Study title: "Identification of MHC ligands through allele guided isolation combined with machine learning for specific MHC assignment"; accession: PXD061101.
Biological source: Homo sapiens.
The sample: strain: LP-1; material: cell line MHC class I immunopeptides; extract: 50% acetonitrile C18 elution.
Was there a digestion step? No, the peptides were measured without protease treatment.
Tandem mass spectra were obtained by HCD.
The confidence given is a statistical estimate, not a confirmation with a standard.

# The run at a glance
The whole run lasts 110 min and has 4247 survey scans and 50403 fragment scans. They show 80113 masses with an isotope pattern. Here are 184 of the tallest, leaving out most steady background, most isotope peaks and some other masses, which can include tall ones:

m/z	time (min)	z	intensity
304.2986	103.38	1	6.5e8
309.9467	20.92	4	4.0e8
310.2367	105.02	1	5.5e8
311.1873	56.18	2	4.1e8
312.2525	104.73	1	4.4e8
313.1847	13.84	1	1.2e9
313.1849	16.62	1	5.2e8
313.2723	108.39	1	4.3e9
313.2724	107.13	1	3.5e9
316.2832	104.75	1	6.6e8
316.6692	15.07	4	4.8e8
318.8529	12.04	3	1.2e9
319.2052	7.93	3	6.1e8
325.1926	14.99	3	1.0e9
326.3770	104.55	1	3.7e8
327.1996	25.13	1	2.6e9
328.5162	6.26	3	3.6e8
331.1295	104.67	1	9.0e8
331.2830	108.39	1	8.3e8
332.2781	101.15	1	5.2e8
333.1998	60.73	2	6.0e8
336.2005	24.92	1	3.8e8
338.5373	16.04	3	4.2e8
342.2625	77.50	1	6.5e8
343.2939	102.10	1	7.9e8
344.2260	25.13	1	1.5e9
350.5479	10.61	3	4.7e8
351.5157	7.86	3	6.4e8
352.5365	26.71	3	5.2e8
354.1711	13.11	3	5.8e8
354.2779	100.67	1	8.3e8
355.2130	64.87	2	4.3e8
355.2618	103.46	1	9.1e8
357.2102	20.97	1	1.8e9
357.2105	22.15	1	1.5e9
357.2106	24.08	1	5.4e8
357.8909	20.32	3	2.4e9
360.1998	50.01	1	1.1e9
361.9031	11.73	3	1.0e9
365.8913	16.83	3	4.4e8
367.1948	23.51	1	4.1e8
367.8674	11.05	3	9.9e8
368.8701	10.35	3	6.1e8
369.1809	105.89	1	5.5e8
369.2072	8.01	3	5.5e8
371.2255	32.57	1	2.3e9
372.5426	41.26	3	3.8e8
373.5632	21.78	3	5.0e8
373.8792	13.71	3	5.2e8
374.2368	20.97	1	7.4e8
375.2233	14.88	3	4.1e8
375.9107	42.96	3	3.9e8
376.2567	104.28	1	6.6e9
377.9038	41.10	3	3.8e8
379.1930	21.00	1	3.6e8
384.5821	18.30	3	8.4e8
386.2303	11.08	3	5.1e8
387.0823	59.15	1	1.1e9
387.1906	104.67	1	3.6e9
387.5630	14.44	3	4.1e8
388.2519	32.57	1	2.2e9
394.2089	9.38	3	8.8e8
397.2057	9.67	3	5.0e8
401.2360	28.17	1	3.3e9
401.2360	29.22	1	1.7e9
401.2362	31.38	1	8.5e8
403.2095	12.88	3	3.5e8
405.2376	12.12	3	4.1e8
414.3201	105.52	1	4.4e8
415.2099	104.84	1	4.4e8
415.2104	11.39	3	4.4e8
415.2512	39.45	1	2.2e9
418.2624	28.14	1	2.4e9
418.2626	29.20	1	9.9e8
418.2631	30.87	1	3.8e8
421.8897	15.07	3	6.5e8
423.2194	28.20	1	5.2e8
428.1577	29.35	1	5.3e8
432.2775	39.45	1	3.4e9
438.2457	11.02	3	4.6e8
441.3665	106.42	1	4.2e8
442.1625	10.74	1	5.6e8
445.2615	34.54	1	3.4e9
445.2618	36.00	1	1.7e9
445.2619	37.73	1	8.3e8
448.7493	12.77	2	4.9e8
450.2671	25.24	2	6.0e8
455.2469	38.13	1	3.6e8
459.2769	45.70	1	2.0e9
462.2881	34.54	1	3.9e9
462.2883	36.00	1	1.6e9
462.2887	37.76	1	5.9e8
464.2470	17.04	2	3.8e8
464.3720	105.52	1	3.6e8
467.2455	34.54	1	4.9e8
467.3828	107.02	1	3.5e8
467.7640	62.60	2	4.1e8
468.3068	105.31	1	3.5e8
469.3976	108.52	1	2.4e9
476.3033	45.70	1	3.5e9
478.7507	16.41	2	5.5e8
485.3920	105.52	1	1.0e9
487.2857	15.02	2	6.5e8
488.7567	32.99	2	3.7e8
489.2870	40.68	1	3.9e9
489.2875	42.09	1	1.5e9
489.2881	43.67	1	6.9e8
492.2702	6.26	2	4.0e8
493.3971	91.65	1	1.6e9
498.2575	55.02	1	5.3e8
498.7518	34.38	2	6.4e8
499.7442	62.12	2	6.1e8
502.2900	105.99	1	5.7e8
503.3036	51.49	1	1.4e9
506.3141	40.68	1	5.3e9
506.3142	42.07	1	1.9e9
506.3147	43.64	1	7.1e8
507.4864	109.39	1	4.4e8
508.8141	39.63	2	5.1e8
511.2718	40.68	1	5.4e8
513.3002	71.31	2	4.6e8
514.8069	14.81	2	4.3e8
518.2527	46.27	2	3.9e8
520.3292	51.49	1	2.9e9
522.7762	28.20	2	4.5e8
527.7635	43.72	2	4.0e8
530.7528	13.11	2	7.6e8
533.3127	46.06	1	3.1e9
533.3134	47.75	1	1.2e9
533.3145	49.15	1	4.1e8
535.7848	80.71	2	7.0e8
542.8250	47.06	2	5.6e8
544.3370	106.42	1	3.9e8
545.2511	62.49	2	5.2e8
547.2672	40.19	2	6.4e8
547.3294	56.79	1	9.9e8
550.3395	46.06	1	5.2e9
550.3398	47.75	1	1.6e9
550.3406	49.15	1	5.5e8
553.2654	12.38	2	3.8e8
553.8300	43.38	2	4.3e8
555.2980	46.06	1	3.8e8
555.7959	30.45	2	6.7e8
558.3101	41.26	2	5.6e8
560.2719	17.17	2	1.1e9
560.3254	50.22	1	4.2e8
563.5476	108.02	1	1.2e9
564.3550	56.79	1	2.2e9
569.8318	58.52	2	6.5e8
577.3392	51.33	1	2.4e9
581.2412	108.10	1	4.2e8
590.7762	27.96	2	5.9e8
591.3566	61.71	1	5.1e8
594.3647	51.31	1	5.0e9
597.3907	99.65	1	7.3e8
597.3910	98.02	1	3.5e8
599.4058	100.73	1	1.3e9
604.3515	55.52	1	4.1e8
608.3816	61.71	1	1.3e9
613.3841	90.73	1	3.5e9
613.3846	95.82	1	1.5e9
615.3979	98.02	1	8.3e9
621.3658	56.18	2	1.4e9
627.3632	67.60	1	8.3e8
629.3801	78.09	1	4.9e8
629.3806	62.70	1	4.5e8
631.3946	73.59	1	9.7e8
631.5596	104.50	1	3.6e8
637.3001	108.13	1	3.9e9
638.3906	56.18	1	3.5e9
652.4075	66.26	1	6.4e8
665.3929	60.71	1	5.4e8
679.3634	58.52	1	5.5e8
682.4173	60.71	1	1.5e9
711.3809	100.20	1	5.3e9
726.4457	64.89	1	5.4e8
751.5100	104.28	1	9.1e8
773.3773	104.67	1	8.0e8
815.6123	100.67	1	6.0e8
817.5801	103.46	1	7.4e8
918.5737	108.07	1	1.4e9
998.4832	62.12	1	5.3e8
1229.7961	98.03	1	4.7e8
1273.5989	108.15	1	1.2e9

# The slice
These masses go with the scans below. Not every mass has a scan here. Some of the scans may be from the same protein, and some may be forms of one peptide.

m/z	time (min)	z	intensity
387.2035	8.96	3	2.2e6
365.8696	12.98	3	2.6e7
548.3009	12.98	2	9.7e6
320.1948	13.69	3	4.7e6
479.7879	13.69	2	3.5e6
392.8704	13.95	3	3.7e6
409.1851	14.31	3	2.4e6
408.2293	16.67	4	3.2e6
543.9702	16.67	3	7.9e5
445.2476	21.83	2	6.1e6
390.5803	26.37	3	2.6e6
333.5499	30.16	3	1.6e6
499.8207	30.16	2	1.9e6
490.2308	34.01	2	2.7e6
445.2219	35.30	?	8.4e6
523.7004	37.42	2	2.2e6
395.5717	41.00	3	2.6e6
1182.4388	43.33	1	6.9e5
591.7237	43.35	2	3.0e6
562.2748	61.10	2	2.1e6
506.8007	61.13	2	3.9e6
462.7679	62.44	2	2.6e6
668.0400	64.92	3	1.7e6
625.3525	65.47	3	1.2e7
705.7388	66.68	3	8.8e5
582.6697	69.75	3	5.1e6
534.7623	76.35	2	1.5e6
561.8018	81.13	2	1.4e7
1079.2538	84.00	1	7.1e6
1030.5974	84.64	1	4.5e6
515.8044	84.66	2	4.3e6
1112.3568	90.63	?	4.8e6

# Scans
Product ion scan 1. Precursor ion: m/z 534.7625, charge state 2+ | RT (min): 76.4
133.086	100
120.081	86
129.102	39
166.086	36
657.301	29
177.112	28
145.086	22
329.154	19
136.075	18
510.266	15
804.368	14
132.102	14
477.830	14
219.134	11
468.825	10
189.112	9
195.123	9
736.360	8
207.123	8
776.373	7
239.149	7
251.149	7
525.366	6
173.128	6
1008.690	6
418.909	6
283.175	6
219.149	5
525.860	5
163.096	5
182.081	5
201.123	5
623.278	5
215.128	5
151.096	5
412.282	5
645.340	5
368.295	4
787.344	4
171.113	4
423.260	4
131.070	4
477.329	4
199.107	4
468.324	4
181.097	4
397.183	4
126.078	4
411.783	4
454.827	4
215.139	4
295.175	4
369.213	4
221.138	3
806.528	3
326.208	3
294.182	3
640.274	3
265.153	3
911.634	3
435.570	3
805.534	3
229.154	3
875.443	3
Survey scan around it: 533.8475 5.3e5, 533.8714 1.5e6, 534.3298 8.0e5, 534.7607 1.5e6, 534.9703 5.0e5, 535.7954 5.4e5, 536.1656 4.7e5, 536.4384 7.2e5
Candidate peptides:
  LPNGQM(ox)FVF: 99%
From: Metalloendopeptidase OMA1, mitochondrial (OMA1, Q96E52)
Peak assignments:
* 120.081 = Imm-F
* 166.086 = y1
* 265.153 = y2
* 397.183 = internal-PNGQ
* 510.266 = b5
* 640.274 = b6-NH3
* 657.301 = b6
* 776.373 = a7
* 787.344 = b7-NH3
* 804.368 = b7

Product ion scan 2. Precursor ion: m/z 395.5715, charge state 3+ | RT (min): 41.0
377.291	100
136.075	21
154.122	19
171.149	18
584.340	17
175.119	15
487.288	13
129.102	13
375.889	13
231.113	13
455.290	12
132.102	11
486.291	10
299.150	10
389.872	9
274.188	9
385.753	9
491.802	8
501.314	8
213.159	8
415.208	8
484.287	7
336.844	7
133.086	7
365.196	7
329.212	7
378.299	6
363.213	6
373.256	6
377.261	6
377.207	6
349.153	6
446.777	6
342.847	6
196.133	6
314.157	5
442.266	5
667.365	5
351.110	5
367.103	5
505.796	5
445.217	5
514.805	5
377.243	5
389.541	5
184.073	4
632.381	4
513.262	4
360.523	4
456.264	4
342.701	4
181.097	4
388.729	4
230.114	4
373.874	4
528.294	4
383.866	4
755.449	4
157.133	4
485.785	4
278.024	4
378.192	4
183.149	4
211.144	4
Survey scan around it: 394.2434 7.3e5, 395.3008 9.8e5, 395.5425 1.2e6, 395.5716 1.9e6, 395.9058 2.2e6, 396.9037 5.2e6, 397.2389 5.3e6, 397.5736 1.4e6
Candidate peptides:
  (pyro)-QFRLRQVVR: 99%
From: RUN domain-containing protein 1 (RUNDC1, Q96C34)
Peak assignments:
* 175.119 = y1
* 231.113 = a2
* 274.188 = y2
* 329.212 = y5(2+)
* 342.701 = b5(2+)
* 373.256 = y3
* 377.243 = y6-NH3(2+)
* 385.753 = y6(2+)
* 415.208 = b3
* 455.290 = y7-NH3(2+)
* 456.264 = b7(2+)
* 484.287 = y4-NH3
* 501.314 = y4
* 505.796 = b8(2+)
* 528.294 = b4
* 667.365 = b5-NH3

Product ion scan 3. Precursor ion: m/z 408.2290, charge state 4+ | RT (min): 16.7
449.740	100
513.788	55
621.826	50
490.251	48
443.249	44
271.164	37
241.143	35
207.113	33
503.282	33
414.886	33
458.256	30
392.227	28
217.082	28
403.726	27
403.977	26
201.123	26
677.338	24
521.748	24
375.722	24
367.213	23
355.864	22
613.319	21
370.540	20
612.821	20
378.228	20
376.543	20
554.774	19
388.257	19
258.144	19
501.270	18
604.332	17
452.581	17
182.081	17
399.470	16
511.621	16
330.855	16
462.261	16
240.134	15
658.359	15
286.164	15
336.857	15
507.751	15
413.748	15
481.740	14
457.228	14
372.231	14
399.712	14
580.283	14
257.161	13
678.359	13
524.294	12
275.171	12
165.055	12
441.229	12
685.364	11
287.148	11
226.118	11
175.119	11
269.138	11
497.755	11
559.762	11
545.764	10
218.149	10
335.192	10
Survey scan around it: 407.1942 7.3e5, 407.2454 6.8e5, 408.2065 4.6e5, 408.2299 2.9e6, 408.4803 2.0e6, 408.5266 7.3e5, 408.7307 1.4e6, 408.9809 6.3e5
Candidate peptides:
  RIRDLEDKTDIQK: 99%
From: Janus kinase and microtubule-interacting protein 2 (JAKMIP2, Q96AA8)
Peak assignments:
* 217.082 = internal-TD
* 257.161 = y2-H2O
* 258.144 = y2-NH3
* 271.164 = b4(2+)
* 275.171 = y2
* 376.543 = b9(3+)
* 388.257 = y3
* 392.227 = b6(2+)
* 403.726 = precursor-H2O(4+)
* 403.977 = precursor-H2O(4+) isotope
* 414.886 = b10(3+)
* 441.229 = b7-NH3(2+)
* 449.740 = b7(2+)
* 452.581 = b11(3+)
* 503.282 = y4
* 513.788 = b8(2+)
* 524.294 = b4-NH3
* 604.332 = y5
* 612.821 = b10-H2O(2+)
* 613.319 = b10-H2O(2+) isotope
* 621.826 = b10(2+)

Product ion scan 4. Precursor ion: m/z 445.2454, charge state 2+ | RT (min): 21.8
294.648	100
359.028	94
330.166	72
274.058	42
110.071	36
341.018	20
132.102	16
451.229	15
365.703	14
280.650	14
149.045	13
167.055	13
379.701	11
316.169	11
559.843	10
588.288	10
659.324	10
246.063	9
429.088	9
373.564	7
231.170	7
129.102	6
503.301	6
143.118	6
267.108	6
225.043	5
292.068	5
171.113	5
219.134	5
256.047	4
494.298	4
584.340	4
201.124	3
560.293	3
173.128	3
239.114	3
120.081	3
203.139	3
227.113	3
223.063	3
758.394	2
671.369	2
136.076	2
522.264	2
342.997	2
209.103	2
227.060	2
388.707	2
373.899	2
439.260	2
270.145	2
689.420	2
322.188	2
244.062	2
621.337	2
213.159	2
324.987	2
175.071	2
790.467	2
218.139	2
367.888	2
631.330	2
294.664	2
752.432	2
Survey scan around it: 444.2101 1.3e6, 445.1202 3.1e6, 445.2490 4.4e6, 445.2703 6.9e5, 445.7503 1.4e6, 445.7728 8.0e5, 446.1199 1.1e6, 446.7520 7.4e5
Candidate peptides:
  HEIAHAVL: 90%
From: Metalloendopeptidase OMA1, mitochondrial (OMA1, Q96E52)
Peak assignments:
* 110.071 = Imm-H
* 132.102 = y1
* 143.118 = internal-AV-CO
* 171.113 = internal-AV
* 209.103 = internal-AH
* 213.159 = y2-H2O
* 231.170 = y2
* 239.114 = a2
* 267.108 = b2
* 294.648 = b5(2+)
* 322.188 = internal-IAH
* 330.166 = b6(2+)
* 379.701 = b7(2+)
* 451.229 = b4
* 560.293 = a5
* 588.288 = b5
* 631.330 = a6
* 659.324 = b6
* 752.432 = y7
* 758.394 = b7

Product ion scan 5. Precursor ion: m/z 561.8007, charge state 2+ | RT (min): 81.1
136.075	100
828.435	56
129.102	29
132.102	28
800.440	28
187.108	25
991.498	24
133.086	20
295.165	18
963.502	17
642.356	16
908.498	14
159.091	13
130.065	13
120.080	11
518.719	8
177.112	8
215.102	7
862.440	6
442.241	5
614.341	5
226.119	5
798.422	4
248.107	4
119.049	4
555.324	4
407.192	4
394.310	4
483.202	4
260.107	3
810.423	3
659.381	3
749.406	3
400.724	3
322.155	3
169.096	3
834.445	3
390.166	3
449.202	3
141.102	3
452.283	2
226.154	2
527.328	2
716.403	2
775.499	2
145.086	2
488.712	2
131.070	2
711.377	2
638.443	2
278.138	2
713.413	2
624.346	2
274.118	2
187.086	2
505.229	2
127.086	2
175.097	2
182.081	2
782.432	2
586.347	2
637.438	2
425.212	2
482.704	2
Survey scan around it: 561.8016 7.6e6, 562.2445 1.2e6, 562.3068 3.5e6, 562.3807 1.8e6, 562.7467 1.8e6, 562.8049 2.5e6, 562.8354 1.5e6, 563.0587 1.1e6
Candidate peptides:
  DVARISWYL: 99%
From: Delta(3,5)-Delta(2,4)-dienoyl-CoA isomerase, mitochondrial (ECH1, Q13011)
Peak assignments:
* 132.102 = y1
* 136.075 = Imm-Y
* 159.091 = Imm-W
* 187.108 = a2
* 215.102 = b2
* 274.118 = internal-SW
* 295.165 = y2
* 425.212 = b4-NH3
* 442.241 = b4
* 527.328 = a5
* 555.324 = b5
* 624.346 = b6-H2O
* 642.356 = b6
* 800.440 = a7
* 810.423 = b7-H2O
* 828.435 = b7
* 908.498 = y7
* 963.502 = a8
* 991.498 = b8

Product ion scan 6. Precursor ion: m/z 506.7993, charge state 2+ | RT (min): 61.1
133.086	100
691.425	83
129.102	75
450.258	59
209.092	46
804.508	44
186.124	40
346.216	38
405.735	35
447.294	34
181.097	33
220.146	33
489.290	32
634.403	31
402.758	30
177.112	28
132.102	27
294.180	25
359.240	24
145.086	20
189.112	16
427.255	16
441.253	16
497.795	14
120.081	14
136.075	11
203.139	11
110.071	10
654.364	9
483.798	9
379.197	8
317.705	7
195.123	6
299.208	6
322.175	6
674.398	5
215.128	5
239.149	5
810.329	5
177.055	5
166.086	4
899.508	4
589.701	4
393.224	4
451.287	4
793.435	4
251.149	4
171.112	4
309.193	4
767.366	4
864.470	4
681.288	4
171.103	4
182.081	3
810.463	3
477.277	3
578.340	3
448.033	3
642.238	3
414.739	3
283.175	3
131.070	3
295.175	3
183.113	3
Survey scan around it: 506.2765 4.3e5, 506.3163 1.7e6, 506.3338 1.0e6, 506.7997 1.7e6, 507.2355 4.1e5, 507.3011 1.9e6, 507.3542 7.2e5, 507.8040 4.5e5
Candidate peptides:
  (pyro)-QPLGKFRAL: 99%
From: LanC-like protein 3 (LANCL3, Q6ZV70)
Peak assignments:
* 120.081 = Imm-F
* 132.102 = y1
* 171.112 = internal-LG
* 181.097 = a2
* 186.124 = internal-GK
* 203.139 = y2
* 209.092 = b2
* 294.180 = a3
* 299.208 = internal-LGK
* 309.193 = y5-NH3(2+)
* 317.705 = y5(2+)
* 322.175 = b3
* 346.216 = y6(2+)
* 359.240 = y3
* 379.197 = b4
* 402.758 = y7(2+)
* 405.735 = b7(2+)
* 441.253 = b8(2+)
* 451.287 = y8(2+)
* 489.290 = internal-GKFR
* 497.795 = precursor-H2O(2+)
* 634.403 = y5
* 654.364 = b6
* 674.398 = y6-NH3
* 691.425 = y6
* 793.435 = b7-NH3
* 804.508 = y7
* 810.463 = b7
* 864.470 = b8-NH3

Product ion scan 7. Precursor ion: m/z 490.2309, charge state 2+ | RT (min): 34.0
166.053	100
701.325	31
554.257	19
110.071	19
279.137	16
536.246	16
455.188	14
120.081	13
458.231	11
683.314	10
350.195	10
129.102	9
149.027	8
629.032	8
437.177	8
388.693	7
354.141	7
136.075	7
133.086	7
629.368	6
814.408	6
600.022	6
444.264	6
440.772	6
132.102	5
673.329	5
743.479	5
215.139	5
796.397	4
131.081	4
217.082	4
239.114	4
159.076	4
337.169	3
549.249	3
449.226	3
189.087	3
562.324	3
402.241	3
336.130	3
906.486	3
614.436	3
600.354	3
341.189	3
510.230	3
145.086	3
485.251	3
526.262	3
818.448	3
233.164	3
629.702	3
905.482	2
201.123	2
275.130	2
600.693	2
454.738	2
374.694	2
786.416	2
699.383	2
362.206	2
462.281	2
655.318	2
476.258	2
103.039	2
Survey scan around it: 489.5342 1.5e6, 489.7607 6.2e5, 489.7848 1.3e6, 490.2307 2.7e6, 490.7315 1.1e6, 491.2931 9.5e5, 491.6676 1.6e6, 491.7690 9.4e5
Candidate peptides:
  SEHTVFIM(ox): 99%
From: DENN domain-containing protein 4C (DENND4C, Q5VZ89)
Peak assignments:
* 110.071 = Imm-H
* 120.081 = Imm-F
* 166.053 = y1
* 189.087 = a2
* 201.123 = internal-TV
* 215.139 = y2-CH4SO
* 217.082 = b2
* 239.114 = internal-HT
* 279.137 = y2
* 336.130 = b3-H2O
* 354.141 = b3
* 362.206 = y3-CH4SO
* 437.177 = b4-H2O
* 455.188 = b4
* 458.231 = precursor-CH4SO(2+)
* 485.251 = internal-HTVF
* 526.262 = a5
* 536.246 = b5-H2O
* 554.257 = b5
* 562.324 = y5-CH4SO
* 673.329 = a6
* 683.314 = b6-H2O
* 699.383 = y6-CH4SO
* 701.325 = b6
* 786.416 = a7
* 796.397 = b7-H2O
* 814.408 = b7

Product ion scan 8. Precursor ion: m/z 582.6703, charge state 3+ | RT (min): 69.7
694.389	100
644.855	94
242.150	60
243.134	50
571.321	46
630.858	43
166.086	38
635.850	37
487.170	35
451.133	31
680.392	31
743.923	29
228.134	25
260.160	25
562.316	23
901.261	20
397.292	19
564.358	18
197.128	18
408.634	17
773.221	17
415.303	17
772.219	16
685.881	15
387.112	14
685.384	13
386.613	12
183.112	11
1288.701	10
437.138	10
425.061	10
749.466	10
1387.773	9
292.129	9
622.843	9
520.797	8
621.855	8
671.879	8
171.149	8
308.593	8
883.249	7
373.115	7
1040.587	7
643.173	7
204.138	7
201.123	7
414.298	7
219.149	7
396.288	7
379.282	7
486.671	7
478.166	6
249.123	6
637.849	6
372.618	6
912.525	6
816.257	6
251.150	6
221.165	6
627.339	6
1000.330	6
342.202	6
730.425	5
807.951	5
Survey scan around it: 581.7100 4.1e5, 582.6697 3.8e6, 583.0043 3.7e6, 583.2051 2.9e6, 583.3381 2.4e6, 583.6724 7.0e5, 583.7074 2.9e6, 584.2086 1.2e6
Candidate peptides:
  KKEIHLYQTFVVQL: 99%
From: Cytokine receptor common subunit gamma (IL2RG, P31785)
Peak assignments:
* 228.134 = internal-VQ
* 242.150 = y2-H2O
* 243.134 = y2-NH3
* 249.123 = internal-TF
* 251.150 = internal-IH
* 260.160 = y2
* 292.129 = internal-YQ
* 342.202 = y3-NH3
* 520.797 = b8(2+)
* 562.316 = b9-H2O(2+)
* 571.321 = b9(2+)
* 635.850 = b10-H2O(2+)
* 644.855 = b10(2+)
* 671.879 = y11-H2O(2+)
* 685.384 = b11-H2O(2+)
* 685.881 = b11-NH3(2+)
* 694.389 = b11(2+)
* 743.923 = b12(2+)
* 749.466 = b6
* 807.951 = b13(2+)
* 912.525 = b7
* 1040.587 = b8
* 1288.701 = b10
* 1387.773 = b11

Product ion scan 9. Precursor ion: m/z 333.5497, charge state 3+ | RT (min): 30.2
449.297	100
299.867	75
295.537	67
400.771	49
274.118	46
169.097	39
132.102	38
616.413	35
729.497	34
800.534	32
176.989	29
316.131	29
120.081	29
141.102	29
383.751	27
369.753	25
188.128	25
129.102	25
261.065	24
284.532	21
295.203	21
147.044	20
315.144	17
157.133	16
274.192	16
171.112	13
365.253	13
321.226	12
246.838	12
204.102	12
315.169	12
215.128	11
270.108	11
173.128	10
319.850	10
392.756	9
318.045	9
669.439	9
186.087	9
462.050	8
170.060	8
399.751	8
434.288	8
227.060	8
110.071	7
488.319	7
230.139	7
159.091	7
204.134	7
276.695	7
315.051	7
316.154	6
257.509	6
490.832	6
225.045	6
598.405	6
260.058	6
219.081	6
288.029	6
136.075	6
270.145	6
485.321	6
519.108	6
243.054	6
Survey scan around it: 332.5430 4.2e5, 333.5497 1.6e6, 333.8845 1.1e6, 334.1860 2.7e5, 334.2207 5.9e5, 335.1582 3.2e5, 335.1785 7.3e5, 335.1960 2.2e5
Candidate peptides:
  TPAIKRSIL: 99%
From: Transcriptional activator Myb (MYB, P10242)
Peak assignments:
* 132.102 = y1
* 171.112 = a2
* 270.145 = b3
* 299.867 = y8(3+)
* 365.253 = y6(2+)
* 400.771 = y7(2+)
* 449.297 = y8(2+)
* 485.321 = internal-IKRS
* 488.319 = y4
* 598.405 = y5-H2O
* 616.413 = y5
* 729.497 = y6
* 800.534 = y7

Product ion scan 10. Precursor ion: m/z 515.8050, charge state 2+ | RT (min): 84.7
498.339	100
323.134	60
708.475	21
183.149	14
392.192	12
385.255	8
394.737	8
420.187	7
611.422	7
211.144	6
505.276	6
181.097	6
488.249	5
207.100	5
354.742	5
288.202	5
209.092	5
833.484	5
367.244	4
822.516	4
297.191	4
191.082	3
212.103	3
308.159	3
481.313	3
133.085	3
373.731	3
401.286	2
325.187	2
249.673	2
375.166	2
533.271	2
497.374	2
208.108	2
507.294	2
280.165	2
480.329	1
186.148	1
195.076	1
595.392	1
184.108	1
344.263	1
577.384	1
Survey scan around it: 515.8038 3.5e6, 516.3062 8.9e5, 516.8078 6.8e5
Candidate peptides:
  (pyro)-QPNPLPLRL: 99%
From: Pericentriolar material 1 protein (PCM1, Q15154)
Peak assignments:
* 181.097 = a2
* 183.149 = internal-PL-CO
* 184.108 = internal-PN-CO
* 191.082 = b2-H2O
* 209.092 = b2
* 211.144 = internal-PL
* 212.103 = internal-PN
* 249.673 = y4(2+)
* 288.202 = y2
* 323.134 = b3
* 325.187 = internal-NPL
* 354.742 = y6(2+)
* 367.244 = internal-PLR
* 392.192 = a4
* 401.286 = y3
* 420.187 = b4
* 480.329 = y4-H2O
* 481.313 = y4-NH3
* 498.339 = y4
* 505.276 = a5
* 507.294 = precursor-NH3(2+)
* 533.271 = b5
* 577.384 = internal-PLPLR
* 611.422 = y5
* 708.475 = y6
* 822.516 = y7

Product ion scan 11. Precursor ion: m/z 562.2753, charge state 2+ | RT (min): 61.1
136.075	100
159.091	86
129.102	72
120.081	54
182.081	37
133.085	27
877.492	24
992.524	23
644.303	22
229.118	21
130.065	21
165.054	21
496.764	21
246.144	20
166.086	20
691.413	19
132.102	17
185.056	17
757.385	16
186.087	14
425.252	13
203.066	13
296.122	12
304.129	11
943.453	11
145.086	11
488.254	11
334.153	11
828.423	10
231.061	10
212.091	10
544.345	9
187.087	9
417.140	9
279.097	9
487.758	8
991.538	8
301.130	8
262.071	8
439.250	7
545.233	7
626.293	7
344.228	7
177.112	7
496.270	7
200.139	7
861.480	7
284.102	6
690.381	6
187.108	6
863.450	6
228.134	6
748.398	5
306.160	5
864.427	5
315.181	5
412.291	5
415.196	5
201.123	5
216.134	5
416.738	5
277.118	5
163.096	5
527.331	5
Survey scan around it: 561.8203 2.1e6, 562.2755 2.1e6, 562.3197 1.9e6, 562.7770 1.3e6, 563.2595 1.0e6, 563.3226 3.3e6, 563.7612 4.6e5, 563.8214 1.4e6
Candidate peptides:
  DDWKVIANY: 99%
From: Transcriptional activator Myb (MYB, P10242)
Peak assignments:
* 136.075 = Imm-Y
* 159.091 = Imm-W
* 182.081 = y1
* 203.066 = a2
* 231.061 = b2
* 279.097 = y2-NH3
* 296.122 = y2
* 412.291 = internal-KVIA
* 417.140 = b3
* 527.331 = internal-WKVI
* 545.233 = b4
* 626.293 = b5-H2O
* 644.303 = b5
* 690.381 = y6-NH3
* 757.385 = b6
* 828.423 = b7

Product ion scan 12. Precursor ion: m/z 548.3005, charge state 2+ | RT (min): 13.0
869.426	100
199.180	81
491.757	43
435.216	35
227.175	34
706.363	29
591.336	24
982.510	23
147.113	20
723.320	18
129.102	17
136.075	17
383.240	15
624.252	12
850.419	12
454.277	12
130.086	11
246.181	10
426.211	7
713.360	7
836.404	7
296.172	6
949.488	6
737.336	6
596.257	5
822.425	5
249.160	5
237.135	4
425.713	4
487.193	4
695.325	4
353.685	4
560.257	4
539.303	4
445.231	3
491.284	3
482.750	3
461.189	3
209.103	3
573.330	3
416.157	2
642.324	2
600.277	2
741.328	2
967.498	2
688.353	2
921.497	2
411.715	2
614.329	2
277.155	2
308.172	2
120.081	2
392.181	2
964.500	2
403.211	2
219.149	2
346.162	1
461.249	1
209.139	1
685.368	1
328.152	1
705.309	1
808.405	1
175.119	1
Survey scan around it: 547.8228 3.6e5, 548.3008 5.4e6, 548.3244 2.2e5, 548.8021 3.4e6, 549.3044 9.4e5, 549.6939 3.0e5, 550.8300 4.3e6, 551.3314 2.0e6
Candidate peptides:
  ILYDHAHVK: 99%
From: Ornithine decarboxylase (ODC1, P11926)
Peak assignments:
* 129.102 = y1-H2O
* 130.086 = y1-NH3
* 136.075 = Imm-Y
* 147.113 = y1
* 199.180 = a2
* 209.103 = internal-HA
* 209.139 = internal-HV-CO
* 227.175 = b2
* 237.135 = internal-HV
* 246.181 = y2
* 249.160 = internal-LY-CO
* 277.155 = internal-LY
* 296.172 = y5(2+)
* 308.172 = internal-AHV
* 346.162 = internal-HAH
* 353.685 = y6(2+)
* 383.240 = y3
* 392.181 = internal-LYD
* 416.157 = internal-YDH
* 425.713 = b7(2+)
* 426.211 = y7-H2O(2+)
* 435.216 = y7(2+)
* 445.231 = internal-HAHV
* 454.277 = y4
* 461.189 = internal-DHAH
* 482.750 = y8-H2O(2+)
* 487.193 = internal-YDHA
* 491.757 = y8(2+)
* 591.336 = y5
* 614.329 = a5
* 642.324 = b5
* 685.368 = a6
* 688.353 = y6-H2O
* 706.363 = y6
* 713.360 = b6
* 822.425 = a7
* 850.419 = b7
* 869.426 = y7
* 921.497 = a8
* 949.488 = b8
* 964.500 = y8-H2O
* 982.510 = y8

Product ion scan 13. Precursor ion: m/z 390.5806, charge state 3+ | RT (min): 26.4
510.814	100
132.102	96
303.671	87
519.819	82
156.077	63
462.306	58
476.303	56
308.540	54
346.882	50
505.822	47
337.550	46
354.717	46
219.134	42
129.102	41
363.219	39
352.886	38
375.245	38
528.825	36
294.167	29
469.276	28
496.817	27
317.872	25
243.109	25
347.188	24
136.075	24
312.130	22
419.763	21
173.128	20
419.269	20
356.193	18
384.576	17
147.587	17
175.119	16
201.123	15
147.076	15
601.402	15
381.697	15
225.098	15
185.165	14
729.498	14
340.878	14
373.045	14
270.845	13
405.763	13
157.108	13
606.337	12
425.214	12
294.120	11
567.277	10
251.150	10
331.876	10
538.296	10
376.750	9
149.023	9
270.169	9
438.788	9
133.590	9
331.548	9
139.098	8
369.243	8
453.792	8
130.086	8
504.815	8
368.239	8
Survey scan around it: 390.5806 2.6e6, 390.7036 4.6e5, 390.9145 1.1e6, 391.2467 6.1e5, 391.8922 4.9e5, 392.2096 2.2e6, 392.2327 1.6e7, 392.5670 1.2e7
Candidate peptides:
  RHFKRILSL: 99%
From: Aldehyde dehydrogenase family 3 member A2 (ALDH3A2, P51648)
Peak assignments:
* 132.102 = y1
* 147.587 = b2(2+)
* 201.123 = y2-H2O
* 219.134 = y2
* 294.167 = b2
* 363.219 = b5(2+)
* 384.576 = precursor-H2O(3+)
* 419.763 = b6(2+)
* 438.788 = y7(2+)
* 476.303 = b7(2+)
* 510.814 = b8-H2O(2+)
* 519.819 = b8(2+)
* 601.402 = y5
* 729.498 = y6

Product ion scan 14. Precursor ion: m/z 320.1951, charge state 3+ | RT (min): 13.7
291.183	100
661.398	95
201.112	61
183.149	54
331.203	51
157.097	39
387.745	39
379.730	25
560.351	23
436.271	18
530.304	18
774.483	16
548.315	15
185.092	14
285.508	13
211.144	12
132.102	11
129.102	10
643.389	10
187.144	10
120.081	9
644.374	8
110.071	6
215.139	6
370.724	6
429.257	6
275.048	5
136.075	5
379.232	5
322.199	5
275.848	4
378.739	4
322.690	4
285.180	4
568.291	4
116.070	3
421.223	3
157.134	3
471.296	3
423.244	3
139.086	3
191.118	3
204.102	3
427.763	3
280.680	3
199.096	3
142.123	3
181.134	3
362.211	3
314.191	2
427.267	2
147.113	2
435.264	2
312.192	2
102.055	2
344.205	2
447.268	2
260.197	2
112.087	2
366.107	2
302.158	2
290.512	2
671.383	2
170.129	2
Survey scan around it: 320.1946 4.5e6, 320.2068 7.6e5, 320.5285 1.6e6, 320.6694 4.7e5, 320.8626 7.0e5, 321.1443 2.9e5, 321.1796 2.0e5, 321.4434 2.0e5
Candidate peptides:
  SPITGRSKL: 99%
From: Metalloendopeptidase OMA1, mitochondrial (OMA1, Q96E52)
Peak assignments:
* 112.087 = Imm-R-NH3
* 132.102 = y1
* 157.097 = a2
* 183.149 = internal-PI-CO
* 185.092 = b2
* 187.144 = internal-IT-CO
* 211.144 = internal-PI
* 215.139 = internal-IT
* 260.197 = y2
* 280.680 = y5(2+)
* 291.183 = y8(3+)
* 312.192 = internal-PIT
* 314.191 = precursor-H2O(3+)
* 322.199 = y6-H2O(2+)
* 322.690 = y6-NH3(2+)
* 331.203 = y6(2+)
* 378.739 = y7-H2O(2+)
* 379.232 = y7-NH3(2+)
* 387.745 = y7(2+)
* 427.267 = y8-H2O(2+)
* 427.763 = y8-NH3(2+)
* 429.257 = internal-GRSK
* 436.271 = y8(2+)
* 560.351 = y5
* 643.389 = y6-H2O
* 644.374 = y6-NH3
* 661.398 = y6
* 774.483 = y7

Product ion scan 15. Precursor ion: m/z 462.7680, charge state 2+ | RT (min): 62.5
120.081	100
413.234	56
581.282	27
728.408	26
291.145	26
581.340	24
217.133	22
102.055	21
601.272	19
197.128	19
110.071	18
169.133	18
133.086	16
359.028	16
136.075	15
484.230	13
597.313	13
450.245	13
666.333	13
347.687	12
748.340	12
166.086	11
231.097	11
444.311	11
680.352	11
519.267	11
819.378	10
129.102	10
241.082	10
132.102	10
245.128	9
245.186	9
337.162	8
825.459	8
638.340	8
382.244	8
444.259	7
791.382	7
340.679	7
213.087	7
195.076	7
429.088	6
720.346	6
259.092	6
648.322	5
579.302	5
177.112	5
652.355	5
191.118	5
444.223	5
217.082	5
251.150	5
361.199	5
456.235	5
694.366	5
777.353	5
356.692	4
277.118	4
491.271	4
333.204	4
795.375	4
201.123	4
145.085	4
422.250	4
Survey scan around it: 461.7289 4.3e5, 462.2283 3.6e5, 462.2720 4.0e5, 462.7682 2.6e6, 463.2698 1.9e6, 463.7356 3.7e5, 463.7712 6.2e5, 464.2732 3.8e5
Candidate peptides:
  VPFGAAHIL: 99%
From: Beta-2 adrenergic receptor (ADRB2, P07550)
Peak assignments:
* 110.071 = Imm-H
* 120.081 = Imm-F
* 132.102 = y1
* 169.133 = a2
* 197.128 = b2
* 245.186 = y2
* 337.162 = internal-GAAH
* 340.679 = b7(2+)
* 382.244 = y3
* 413.234 = y8(2+)
* 444.223 = internal-PFGAA
* 581.282 = internal-PFGAAH
* 581.340 = y6
* 652.355 = a7
* 680.352 = b7
* 728.408 = y7
* 825.459 = y8

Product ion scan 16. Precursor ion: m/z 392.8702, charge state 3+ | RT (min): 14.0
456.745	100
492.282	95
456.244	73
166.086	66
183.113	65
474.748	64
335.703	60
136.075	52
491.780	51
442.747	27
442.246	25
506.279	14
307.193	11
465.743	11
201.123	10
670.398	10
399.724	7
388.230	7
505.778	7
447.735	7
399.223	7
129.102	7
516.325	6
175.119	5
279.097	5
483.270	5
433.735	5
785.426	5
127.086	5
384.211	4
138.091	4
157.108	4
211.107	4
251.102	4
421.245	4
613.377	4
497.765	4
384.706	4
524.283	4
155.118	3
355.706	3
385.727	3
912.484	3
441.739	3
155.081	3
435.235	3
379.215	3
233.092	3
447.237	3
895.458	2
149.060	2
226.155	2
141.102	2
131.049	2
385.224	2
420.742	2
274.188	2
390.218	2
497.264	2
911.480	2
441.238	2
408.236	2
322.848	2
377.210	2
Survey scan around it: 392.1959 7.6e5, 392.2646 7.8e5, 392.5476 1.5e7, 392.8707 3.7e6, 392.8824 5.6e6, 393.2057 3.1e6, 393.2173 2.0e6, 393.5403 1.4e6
Candidate peptides:
  EVYDGPKNVR: 99%
From: Pericentriolar material 1 protein (PCM1, Q15154)
Peak assignments:
* 136.075 = Imm-Y
* 157.108 = y1-H2O
* 175.119 = y1
* 201.123 = a2
* 211.107 = b2-H2O
* 274.188 = y2
* 307.193 = y5(2+)
* 335.703 = y6(2+)
* 384.211 = y7-H2O(2+)
* 384.706 = y7-NH3(2+)
* 388.230 = y3
* 465.743 = y8-H2O(2+)
* 474.748 = y8(2+)
* 516.325 = y4
* 524.283 = y9(2+)
* 613.377 = y5
* 670.398 = y6
* 785.426 = y7

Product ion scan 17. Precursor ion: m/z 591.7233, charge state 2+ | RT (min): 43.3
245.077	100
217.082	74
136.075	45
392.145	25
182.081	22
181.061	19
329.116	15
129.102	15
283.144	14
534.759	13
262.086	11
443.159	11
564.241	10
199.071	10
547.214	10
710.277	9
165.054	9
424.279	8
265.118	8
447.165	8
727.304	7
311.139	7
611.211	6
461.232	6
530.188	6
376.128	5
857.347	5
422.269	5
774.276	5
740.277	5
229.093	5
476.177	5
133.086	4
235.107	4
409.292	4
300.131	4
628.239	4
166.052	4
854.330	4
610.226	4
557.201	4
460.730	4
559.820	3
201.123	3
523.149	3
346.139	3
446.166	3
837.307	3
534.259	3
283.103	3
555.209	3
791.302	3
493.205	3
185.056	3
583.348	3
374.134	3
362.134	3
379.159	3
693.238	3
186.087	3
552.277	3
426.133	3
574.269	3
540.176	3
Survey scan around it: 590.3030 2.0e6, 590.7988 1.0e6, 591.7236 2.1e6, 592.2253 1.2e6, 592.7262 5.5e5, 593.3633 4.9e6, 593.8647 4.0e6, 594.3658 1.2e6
Candidate peptides:
  DEFYANNM(ox)Y: 99%
From: Vacuolar protein sorting-associated protein 45 (VPS45, Q9NRW7)
Peak assignments:
* 136.075 = Imm-Y
* 182.081 = y1
* 186.087 = internal-AN
* 217.082 = a2
* 229.093 = internal-NN
* 235.107 = internal-YA
* 245.077 = b2
* 262.086 = internal-NM(ox)
* 265.118 = y2-CH4SO
* 283.144 = internal-FY-CO
* 300.131 = internal-ANN
* 311.139 = internal-FY
* 329.116 = y2
* 374.134 = b3-H2O
* 376.128 = internal-NNM(ox)
* 379.159 = y3-CH4SO
* 392.145 = b3
* 426.133 = y3-NH3
* 443.159 = y3
* 447.165 = internal-ANNM(ox)
* 493.205 = y4-CH4SO
* 540.176 = y4-NH3
* 555.209 = b4
* 557.201 = y4
* 564.241 = y5-CH4SO
* 611.211 = y5-NH3
* 628.239 = y5
* 727.304 = y6-CH4SO
* 774.276 = y6-NH3
* 791.302 = y6
* 837.307 = b7-NH3
* 854.330 = b7

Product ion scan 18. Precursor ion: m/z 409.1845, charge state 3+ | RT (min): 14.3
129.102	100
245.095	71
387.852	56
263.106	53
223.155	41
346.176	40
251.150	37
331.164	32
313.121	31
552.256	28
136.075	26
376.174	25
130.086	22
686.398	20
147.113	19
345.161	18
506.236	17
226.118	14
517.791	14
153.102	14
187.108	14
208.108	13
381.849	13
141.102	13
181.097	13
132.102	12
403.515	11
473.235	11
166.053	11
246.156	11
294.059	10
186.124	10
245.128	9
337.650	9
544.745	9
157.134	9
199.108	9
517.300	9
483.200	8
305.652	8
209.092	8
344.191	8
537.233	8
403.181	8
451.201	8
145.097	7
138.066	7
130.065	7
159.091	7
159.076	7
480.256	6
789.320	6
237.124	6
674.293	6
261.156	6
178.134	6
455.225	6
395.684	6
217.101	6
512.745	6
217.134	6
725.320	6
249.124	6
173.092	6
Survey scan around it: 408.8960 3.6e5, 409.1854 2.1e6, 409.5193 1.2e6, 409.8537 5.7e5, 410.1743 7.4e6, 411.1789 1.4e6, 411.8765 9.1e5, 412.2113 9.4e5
Candidate peptides:
  HLWDHEM(ox)NK: 99%
From: Exostosin-2 (EXT2, Q93063)
Peak assignments:
* 129.102 = y1-H2O
* 130.086 = y1-NH3
* 147.113 = y1
* 159.091 = Imm-W
* 223.155 = a2
* 251.150 = b2
* 261.156 = y2
* 305.652 = y5-CH4SO(2+)
* 337.650 = y5(2+)
* 344.191 = y3-CH4SO
* 345.161 = b5(2+)
* 387.852 = precursor-CH4SO(3+)
* 403.181 = precursor-H2O(3+)
* 473.235 = y4-CH4SO
* 483.200 = b7(2+)
* 512.745 = y8-CH4SO(2+)
* 537.233 = y4
* 544.745 = y8(2+)
* 552.256 = b4
* 674.293 = y5
* 725.320 = y6-CH4SO
* 789.320 = y6

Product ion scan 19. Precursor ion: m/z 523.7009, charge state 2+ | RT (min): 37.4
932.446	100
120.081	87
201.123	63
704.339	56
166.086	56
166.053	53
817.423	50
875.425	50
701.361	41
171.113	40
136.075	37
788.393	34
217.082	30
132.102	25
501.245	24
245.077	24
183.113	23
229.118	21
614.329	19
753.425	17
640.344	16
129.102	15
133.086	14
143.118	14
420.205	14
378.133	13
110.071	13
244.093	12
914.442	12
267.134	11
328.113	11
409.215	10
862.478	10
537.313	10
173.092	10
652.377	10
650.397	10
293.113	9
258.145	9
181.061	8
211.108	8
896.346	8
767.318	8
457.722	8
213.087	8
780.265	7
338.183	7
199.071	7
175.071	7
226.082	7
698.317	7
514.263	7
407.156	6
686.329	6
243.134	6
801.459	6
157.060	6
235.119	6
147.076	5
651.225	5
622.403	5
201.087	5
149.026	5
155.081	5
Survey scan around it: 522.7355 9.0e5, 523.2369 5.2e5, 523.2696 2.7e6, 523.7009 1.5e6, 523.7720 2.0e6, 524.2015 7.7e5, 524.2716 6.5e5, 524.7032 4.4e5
Candidate peptides:
  DEYENETF: 40%
From: MOB-like protein phocein (MOB4, Q9Y3A3), if the peptide is right
Peak assignments:
* 120.081 = Imm-F
* 136.075 = Imm-Y
* 166.086 = y1
* 217.082 = a2
* 245.077 = b2
* 267.134 = y2
* 407.156 = internal-YEN
* 651.225 = b5
* 780.265 = b6

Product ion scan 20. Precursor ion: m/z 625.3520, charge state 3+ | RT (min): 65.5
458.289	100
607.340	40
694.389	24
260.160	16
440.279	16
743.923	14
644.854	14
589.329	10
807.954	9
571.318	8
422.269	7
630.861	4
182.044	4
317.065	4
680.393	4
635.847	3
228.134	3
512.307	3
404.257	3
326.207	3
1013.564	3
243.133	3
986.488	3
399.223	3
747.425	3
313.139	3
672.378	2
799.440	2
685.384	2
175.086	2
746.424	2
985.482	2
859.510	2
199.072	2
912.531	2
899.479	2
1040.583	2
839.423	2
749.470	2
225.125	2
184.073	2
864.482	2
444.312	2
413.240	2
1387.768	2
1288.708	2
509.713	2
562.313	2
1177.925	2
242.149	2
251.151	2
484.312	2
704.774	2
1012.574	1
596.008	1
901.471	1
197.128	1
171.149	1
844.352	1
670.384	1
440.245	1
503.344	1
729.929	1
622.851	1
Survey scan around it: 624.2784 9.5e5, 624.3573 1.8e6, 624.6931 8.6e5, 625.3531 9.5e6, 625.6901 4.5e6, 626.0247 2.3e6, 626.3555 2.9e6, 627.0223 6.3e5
Compared with scan 8, this peptide measures about 128.05 Da heavier. Recurring here: scan 8's b8, b9(2+), b10, b10(2+), b11, b11(2+), b12(2+) and b13(2+).
Candidate peptides:
  KKEIHLYQTFVVQLQ: 90%
From: Cytokine receptor common subunit gamma (IL2RG, P31785)
Peak assignments:
* 242.149 = y2-H2O
* 243.133 = y2-NH3
* 260.160 = y2
* 562.313 = b9-H2O(2+)
* 571.318 = b9(2+)
* 635.847 = b10-H2O(2+)
* 644.854 = b10(2+)
* 685.384 = b11-H2O(2+)
* 694.389 = b11(2+)
* 743.923 = b12(2+)
* 749.470 = b6
* 799.440 = b13-NH3(2+)
* 807.954 = b13(2+)
* 864.482 = b14(2+)
* 912.531 = b7
* 1040.583 = b8
* 1288.708 = b10
* 1387.768 = b11

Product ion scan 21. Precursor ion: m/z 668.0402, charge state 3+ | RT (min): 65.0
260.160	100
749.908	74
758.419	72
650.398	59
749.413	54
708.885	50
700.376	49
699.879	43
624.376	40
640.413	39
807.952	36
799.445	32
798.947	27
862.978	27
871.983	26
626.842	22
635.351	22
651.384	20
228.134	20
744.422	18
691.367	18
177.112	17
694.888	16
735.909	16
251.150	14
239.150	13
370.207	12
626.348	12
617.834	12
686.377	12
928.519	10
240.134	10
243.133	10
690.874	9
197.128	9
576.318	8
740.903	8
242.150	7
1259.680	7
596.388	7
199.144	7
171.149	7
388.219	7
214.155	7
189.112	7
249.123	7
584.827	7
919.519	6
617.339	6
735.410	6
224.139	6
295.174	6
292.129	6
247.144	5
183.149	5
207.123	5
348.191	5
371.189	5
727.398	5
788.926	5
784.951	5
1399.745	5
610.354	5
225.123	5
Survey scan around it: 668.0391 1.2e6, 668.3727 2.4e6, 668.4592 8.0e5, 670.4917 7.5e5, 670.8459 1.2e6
Against scan 20, the neutral mass is about 128.06 Da heavier. Recurring here: that scan's y2. Shifted by that mass, divided by the ion's charge: scan 20's b9(2+) to 635.351 (b10(2+) here), b10(2+) to 708.885 (b11(2+) here), b11(2+) to 758.419 (b12(2+) here), b12(2+) to 807.952 (b13(2+) here), b13(2+) to 871.983 (b14(2+) here).
Candidate peptides:
  QKKEIHLYQTFVVQLQ: 90%
From: Cytokine receptor common subunit gamma (IL2RG, P31785)
Peak assignments:
* 171.149 = internal-VV-CO
* 199.144 = internal-VV
* 228.134 = internal-VQ
* 239.150 = b2-H2O
* 240.134 = b2-NH3
* 242.150 = y2-H2O
* 243.133 = y2-NH3
* 247.144 = internal-FV
* 249.123 = internal-TF
* 251.150 = internal-IH
* 260.160 = y2
* 292.129 = internal-YQ
* 348.191 = internal-TFV
* 370.207 = y3-H2O
* 371.189 = y3-NH3
* 388.219 = y3
* 576.318 = b9-NH3(2+)
* 584.827 = b9(2+)
* 610.354 = b5-NH3
* 626.348 = b10-H2O(2+)
* 626.842 = b10-NH3(2+)
* 635.351 = b10(2+)
* 699.879 = b11-H2O(2+)
* 700.376 = b11-NH3(2+)
* 708.885 = b11(2+)
* 735.909 = y12-H2O(2+)
* 749.413 = b12-H2O(2+)
* 749.908 = b12-NH3(2+)
* 758.419 = b12(2+)
* 798.947 = b13-H2O(2+)
* 799.445 = b13-NH3(2+)
* 807.952 = b13(2+)
* 862.978 = b14-H2O(2+)
* 871.983 = b14(2+)
* 919.519 = b15-H2O(2+)
* 928.519 = b15(2+)
* 1399.745 = b11-NH3

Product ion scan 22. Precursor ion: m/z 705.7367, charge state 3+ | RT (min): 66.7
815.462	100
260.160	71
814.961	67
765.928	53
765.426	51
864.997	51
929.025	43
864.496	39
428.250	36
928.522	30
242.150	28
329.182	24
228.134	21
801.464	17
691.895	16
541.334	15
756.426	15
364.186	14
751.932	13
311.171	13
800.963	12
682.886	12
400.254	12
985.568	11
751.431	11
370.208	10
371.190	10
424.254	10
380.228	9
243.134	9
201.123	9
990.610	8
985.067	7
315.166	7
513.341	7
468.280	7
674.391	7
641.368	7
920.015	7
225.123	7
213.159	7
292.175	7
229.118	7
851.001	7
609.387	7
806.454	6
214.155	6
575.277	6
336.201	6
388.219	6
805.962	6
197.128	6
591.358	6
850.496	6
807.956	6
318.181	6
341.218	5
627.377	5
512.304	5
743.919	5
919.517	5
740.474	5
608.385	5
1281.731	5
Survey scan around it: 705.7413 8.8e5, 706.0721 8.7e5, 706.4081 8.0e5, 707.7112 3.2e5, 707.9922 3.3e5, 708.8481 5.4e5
Against scan 21, this peptide measures about 113.09 Da heavier. The peaks in common include scan 21's y2 and y3. Shifted by that mass, divided by the ion's charge: that scan's b9(2+) to 641.368 (b10(2+) here), b10(2+) to 691.895 (b11(2+) here), b11(2+) to 765.426 (b12(2+) here), b12(2+) to 814.961 (b13(2+) here), b13(2+) to 864.496 (b14(2+) here).
Candidate peptides:
  LQKKEIHLYQTFVVQLQ: 99%
From: Cytokine receptor common subunit gamma (IL2RG, P31785)
Peak assignments:
* 214.155 = a2
* 225.123 = b2-NH3
* 228.134 = internal-VQ
* 242.150 = b2
* 243.134 = y2-NH3
* 260.160 = y2
* 341.218 = internal-VQL
* 370.208 = y3-H2O
* 371.190 = y3-NH3
* 388.219 = y3
* 627.377 = b5
* 641.368 = b10(2+)
* 682.886 = b11-H2O(2+)
* 691.895 = b11(2+)
* 756.426 = b12-H2O(2+)
* 765.426 = b12(2+)
* 765.928 = b12(2+) isotope
* 805.962 = b13-H2O(2+)
* 806.454 = b13-NH3(2+)
* 814.961 = b13(2+)
* 815.462 = b13(2+) isotope
* 864.496 = b14(2+)
* 864.997 = b14(2+) isotope
* 919.517 = b15-H2O(2+)
* 920.015 = b15-NH3(2+)
* 928.522 = b15(2+)
* 929.025 = y15-NH3(2+)
* 985.067 = b16(2+)
* 985.568 = b16(2+) isotope
* 990.610 = b8
* 1281.731 = b10

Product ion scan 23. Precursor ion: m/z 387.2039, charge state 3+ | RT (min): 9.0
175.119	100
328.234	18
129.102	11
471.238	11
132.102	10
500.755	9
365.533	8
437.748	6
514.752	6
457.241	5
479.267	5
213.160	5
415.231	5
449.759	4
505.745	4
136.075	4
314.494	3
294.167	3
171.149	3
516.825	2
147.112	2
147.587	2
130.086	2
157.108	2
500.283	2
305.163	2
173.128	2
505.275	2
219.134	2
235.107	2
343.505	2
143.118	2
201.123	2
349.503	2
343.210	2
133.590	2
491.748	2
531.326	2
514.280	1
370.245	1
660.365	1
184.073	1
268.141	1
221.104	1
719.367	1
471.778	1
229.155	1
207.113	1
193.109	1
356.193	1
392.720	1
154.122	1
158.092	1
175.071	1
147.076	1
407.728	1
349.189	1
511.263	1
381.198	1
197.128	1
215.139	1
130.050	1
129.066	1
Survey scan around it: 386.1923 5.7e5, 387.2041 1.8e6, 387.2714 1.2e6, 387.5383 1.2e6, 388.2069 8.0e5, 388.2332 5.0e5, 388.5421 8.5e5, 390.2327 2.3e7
Candidate peptides: none found

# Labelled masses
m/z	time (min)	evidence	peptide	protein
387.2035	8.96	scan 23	unknown	-
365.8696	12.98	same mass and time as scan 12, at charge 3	ILYDHAHVK	ODC1
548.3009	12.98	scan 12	ILYDHAHVK	ODC1
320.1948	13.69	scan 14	SPITGRSKL	OMA1
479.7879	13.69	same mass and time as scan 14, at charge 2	SPITGRSKL	OMA1
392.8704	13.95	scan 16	EVYDGPKNVR	PCM1
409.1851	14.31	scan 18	HLWDHEM(ox)NK	EXT2
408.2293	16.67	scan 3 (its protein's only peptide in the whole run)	RIRDLEDKTDIQK	JAKMIP2 (rests on one peptide)
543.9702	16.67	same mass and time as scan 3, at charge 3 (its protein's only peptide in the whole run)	RIRDLEDKTDIQK	JAKMIP2 (rests on one peptide)
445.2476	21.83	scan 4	HEIAHAVL	OMA1
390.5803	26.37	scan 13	RHFKRILSL	ALDH3A2
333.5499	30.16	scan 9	TPAIKRSIL	MYB
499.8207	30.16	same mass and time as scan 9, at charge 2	TPAIKRSIL	MYB
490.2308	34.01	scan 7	SEHTVFIM(ox)	DENND4C
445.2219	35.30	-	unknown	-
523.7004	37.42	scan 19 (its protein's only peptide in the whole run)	DEYENETF (only a guess)	MOB4, if the peptide is right (rests on one peptide)
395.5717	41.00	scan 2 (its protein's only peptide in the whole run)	(pyro)-QFRLRQVVR	RUNDC1 (rests on one peptide)
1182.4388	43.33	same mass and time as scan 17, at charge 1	DEFYANNM(ox)Y	VPS45
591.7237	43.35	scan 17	DEFYANNM(ox)Y	VPS45
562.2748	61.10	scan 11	DDWKVIANY	MYB
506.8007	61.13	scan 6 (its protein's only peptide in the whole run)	(pyro)-QPLGKFRAL	LANCL3 (rests on one peptide)
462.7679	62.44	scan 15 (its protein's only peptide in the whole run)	VPFGAAHIL	ADRB2 (rests on one peptide)
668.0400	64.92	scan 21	QKKEIHLYQTFVVQLQ	IL2RG
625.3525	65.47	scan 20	KKEIHLYQTFVVQLQ	IL2RG
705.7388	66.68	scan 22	LQKKEIHLYQTFVVQLQ	IL2RG
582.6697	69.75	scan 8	KKEIHLYQTFVVQL	IL2RG
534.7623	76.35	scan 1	LPNGQM(ox)FVF	OMA1
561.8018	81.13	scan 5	DVARISWYL	ECH1
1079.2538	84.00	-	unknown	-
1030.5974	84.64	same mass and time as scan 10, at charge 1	(pyro)-QPNPLPLRL	PCM1
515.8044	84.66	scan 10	(pyro)-QPNPLPLRL	PCM1
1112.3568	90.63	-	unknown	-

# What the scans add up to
- Scans 1, 4 and 14: 3 peptides of Metalloendopeptidase OMA1, mitochondrial (OMA1, Q96E52). These scans cover residues 217-225, 300-308 and 327-334 of its 524 residues.
- Scans 8, 20, 21 and 22: 4 peptides of Cytokine receptor common subunit gamma (IL2RG, P31785). These scans cover residues 117-133 of its 369 residues.
- Scans 9 and 11: 2 peptides of Transcriptional activator Myb (MYB, P10242). These scans cover residues 61-69 and 452-460 of its 640 residues.
- Scans 10 and 16: 2 peptides of Pericentriolar material 1 protein (PCM1, Q15154). These scans cover residues 1755-1764 and 1900-1908 of its 2024 residues.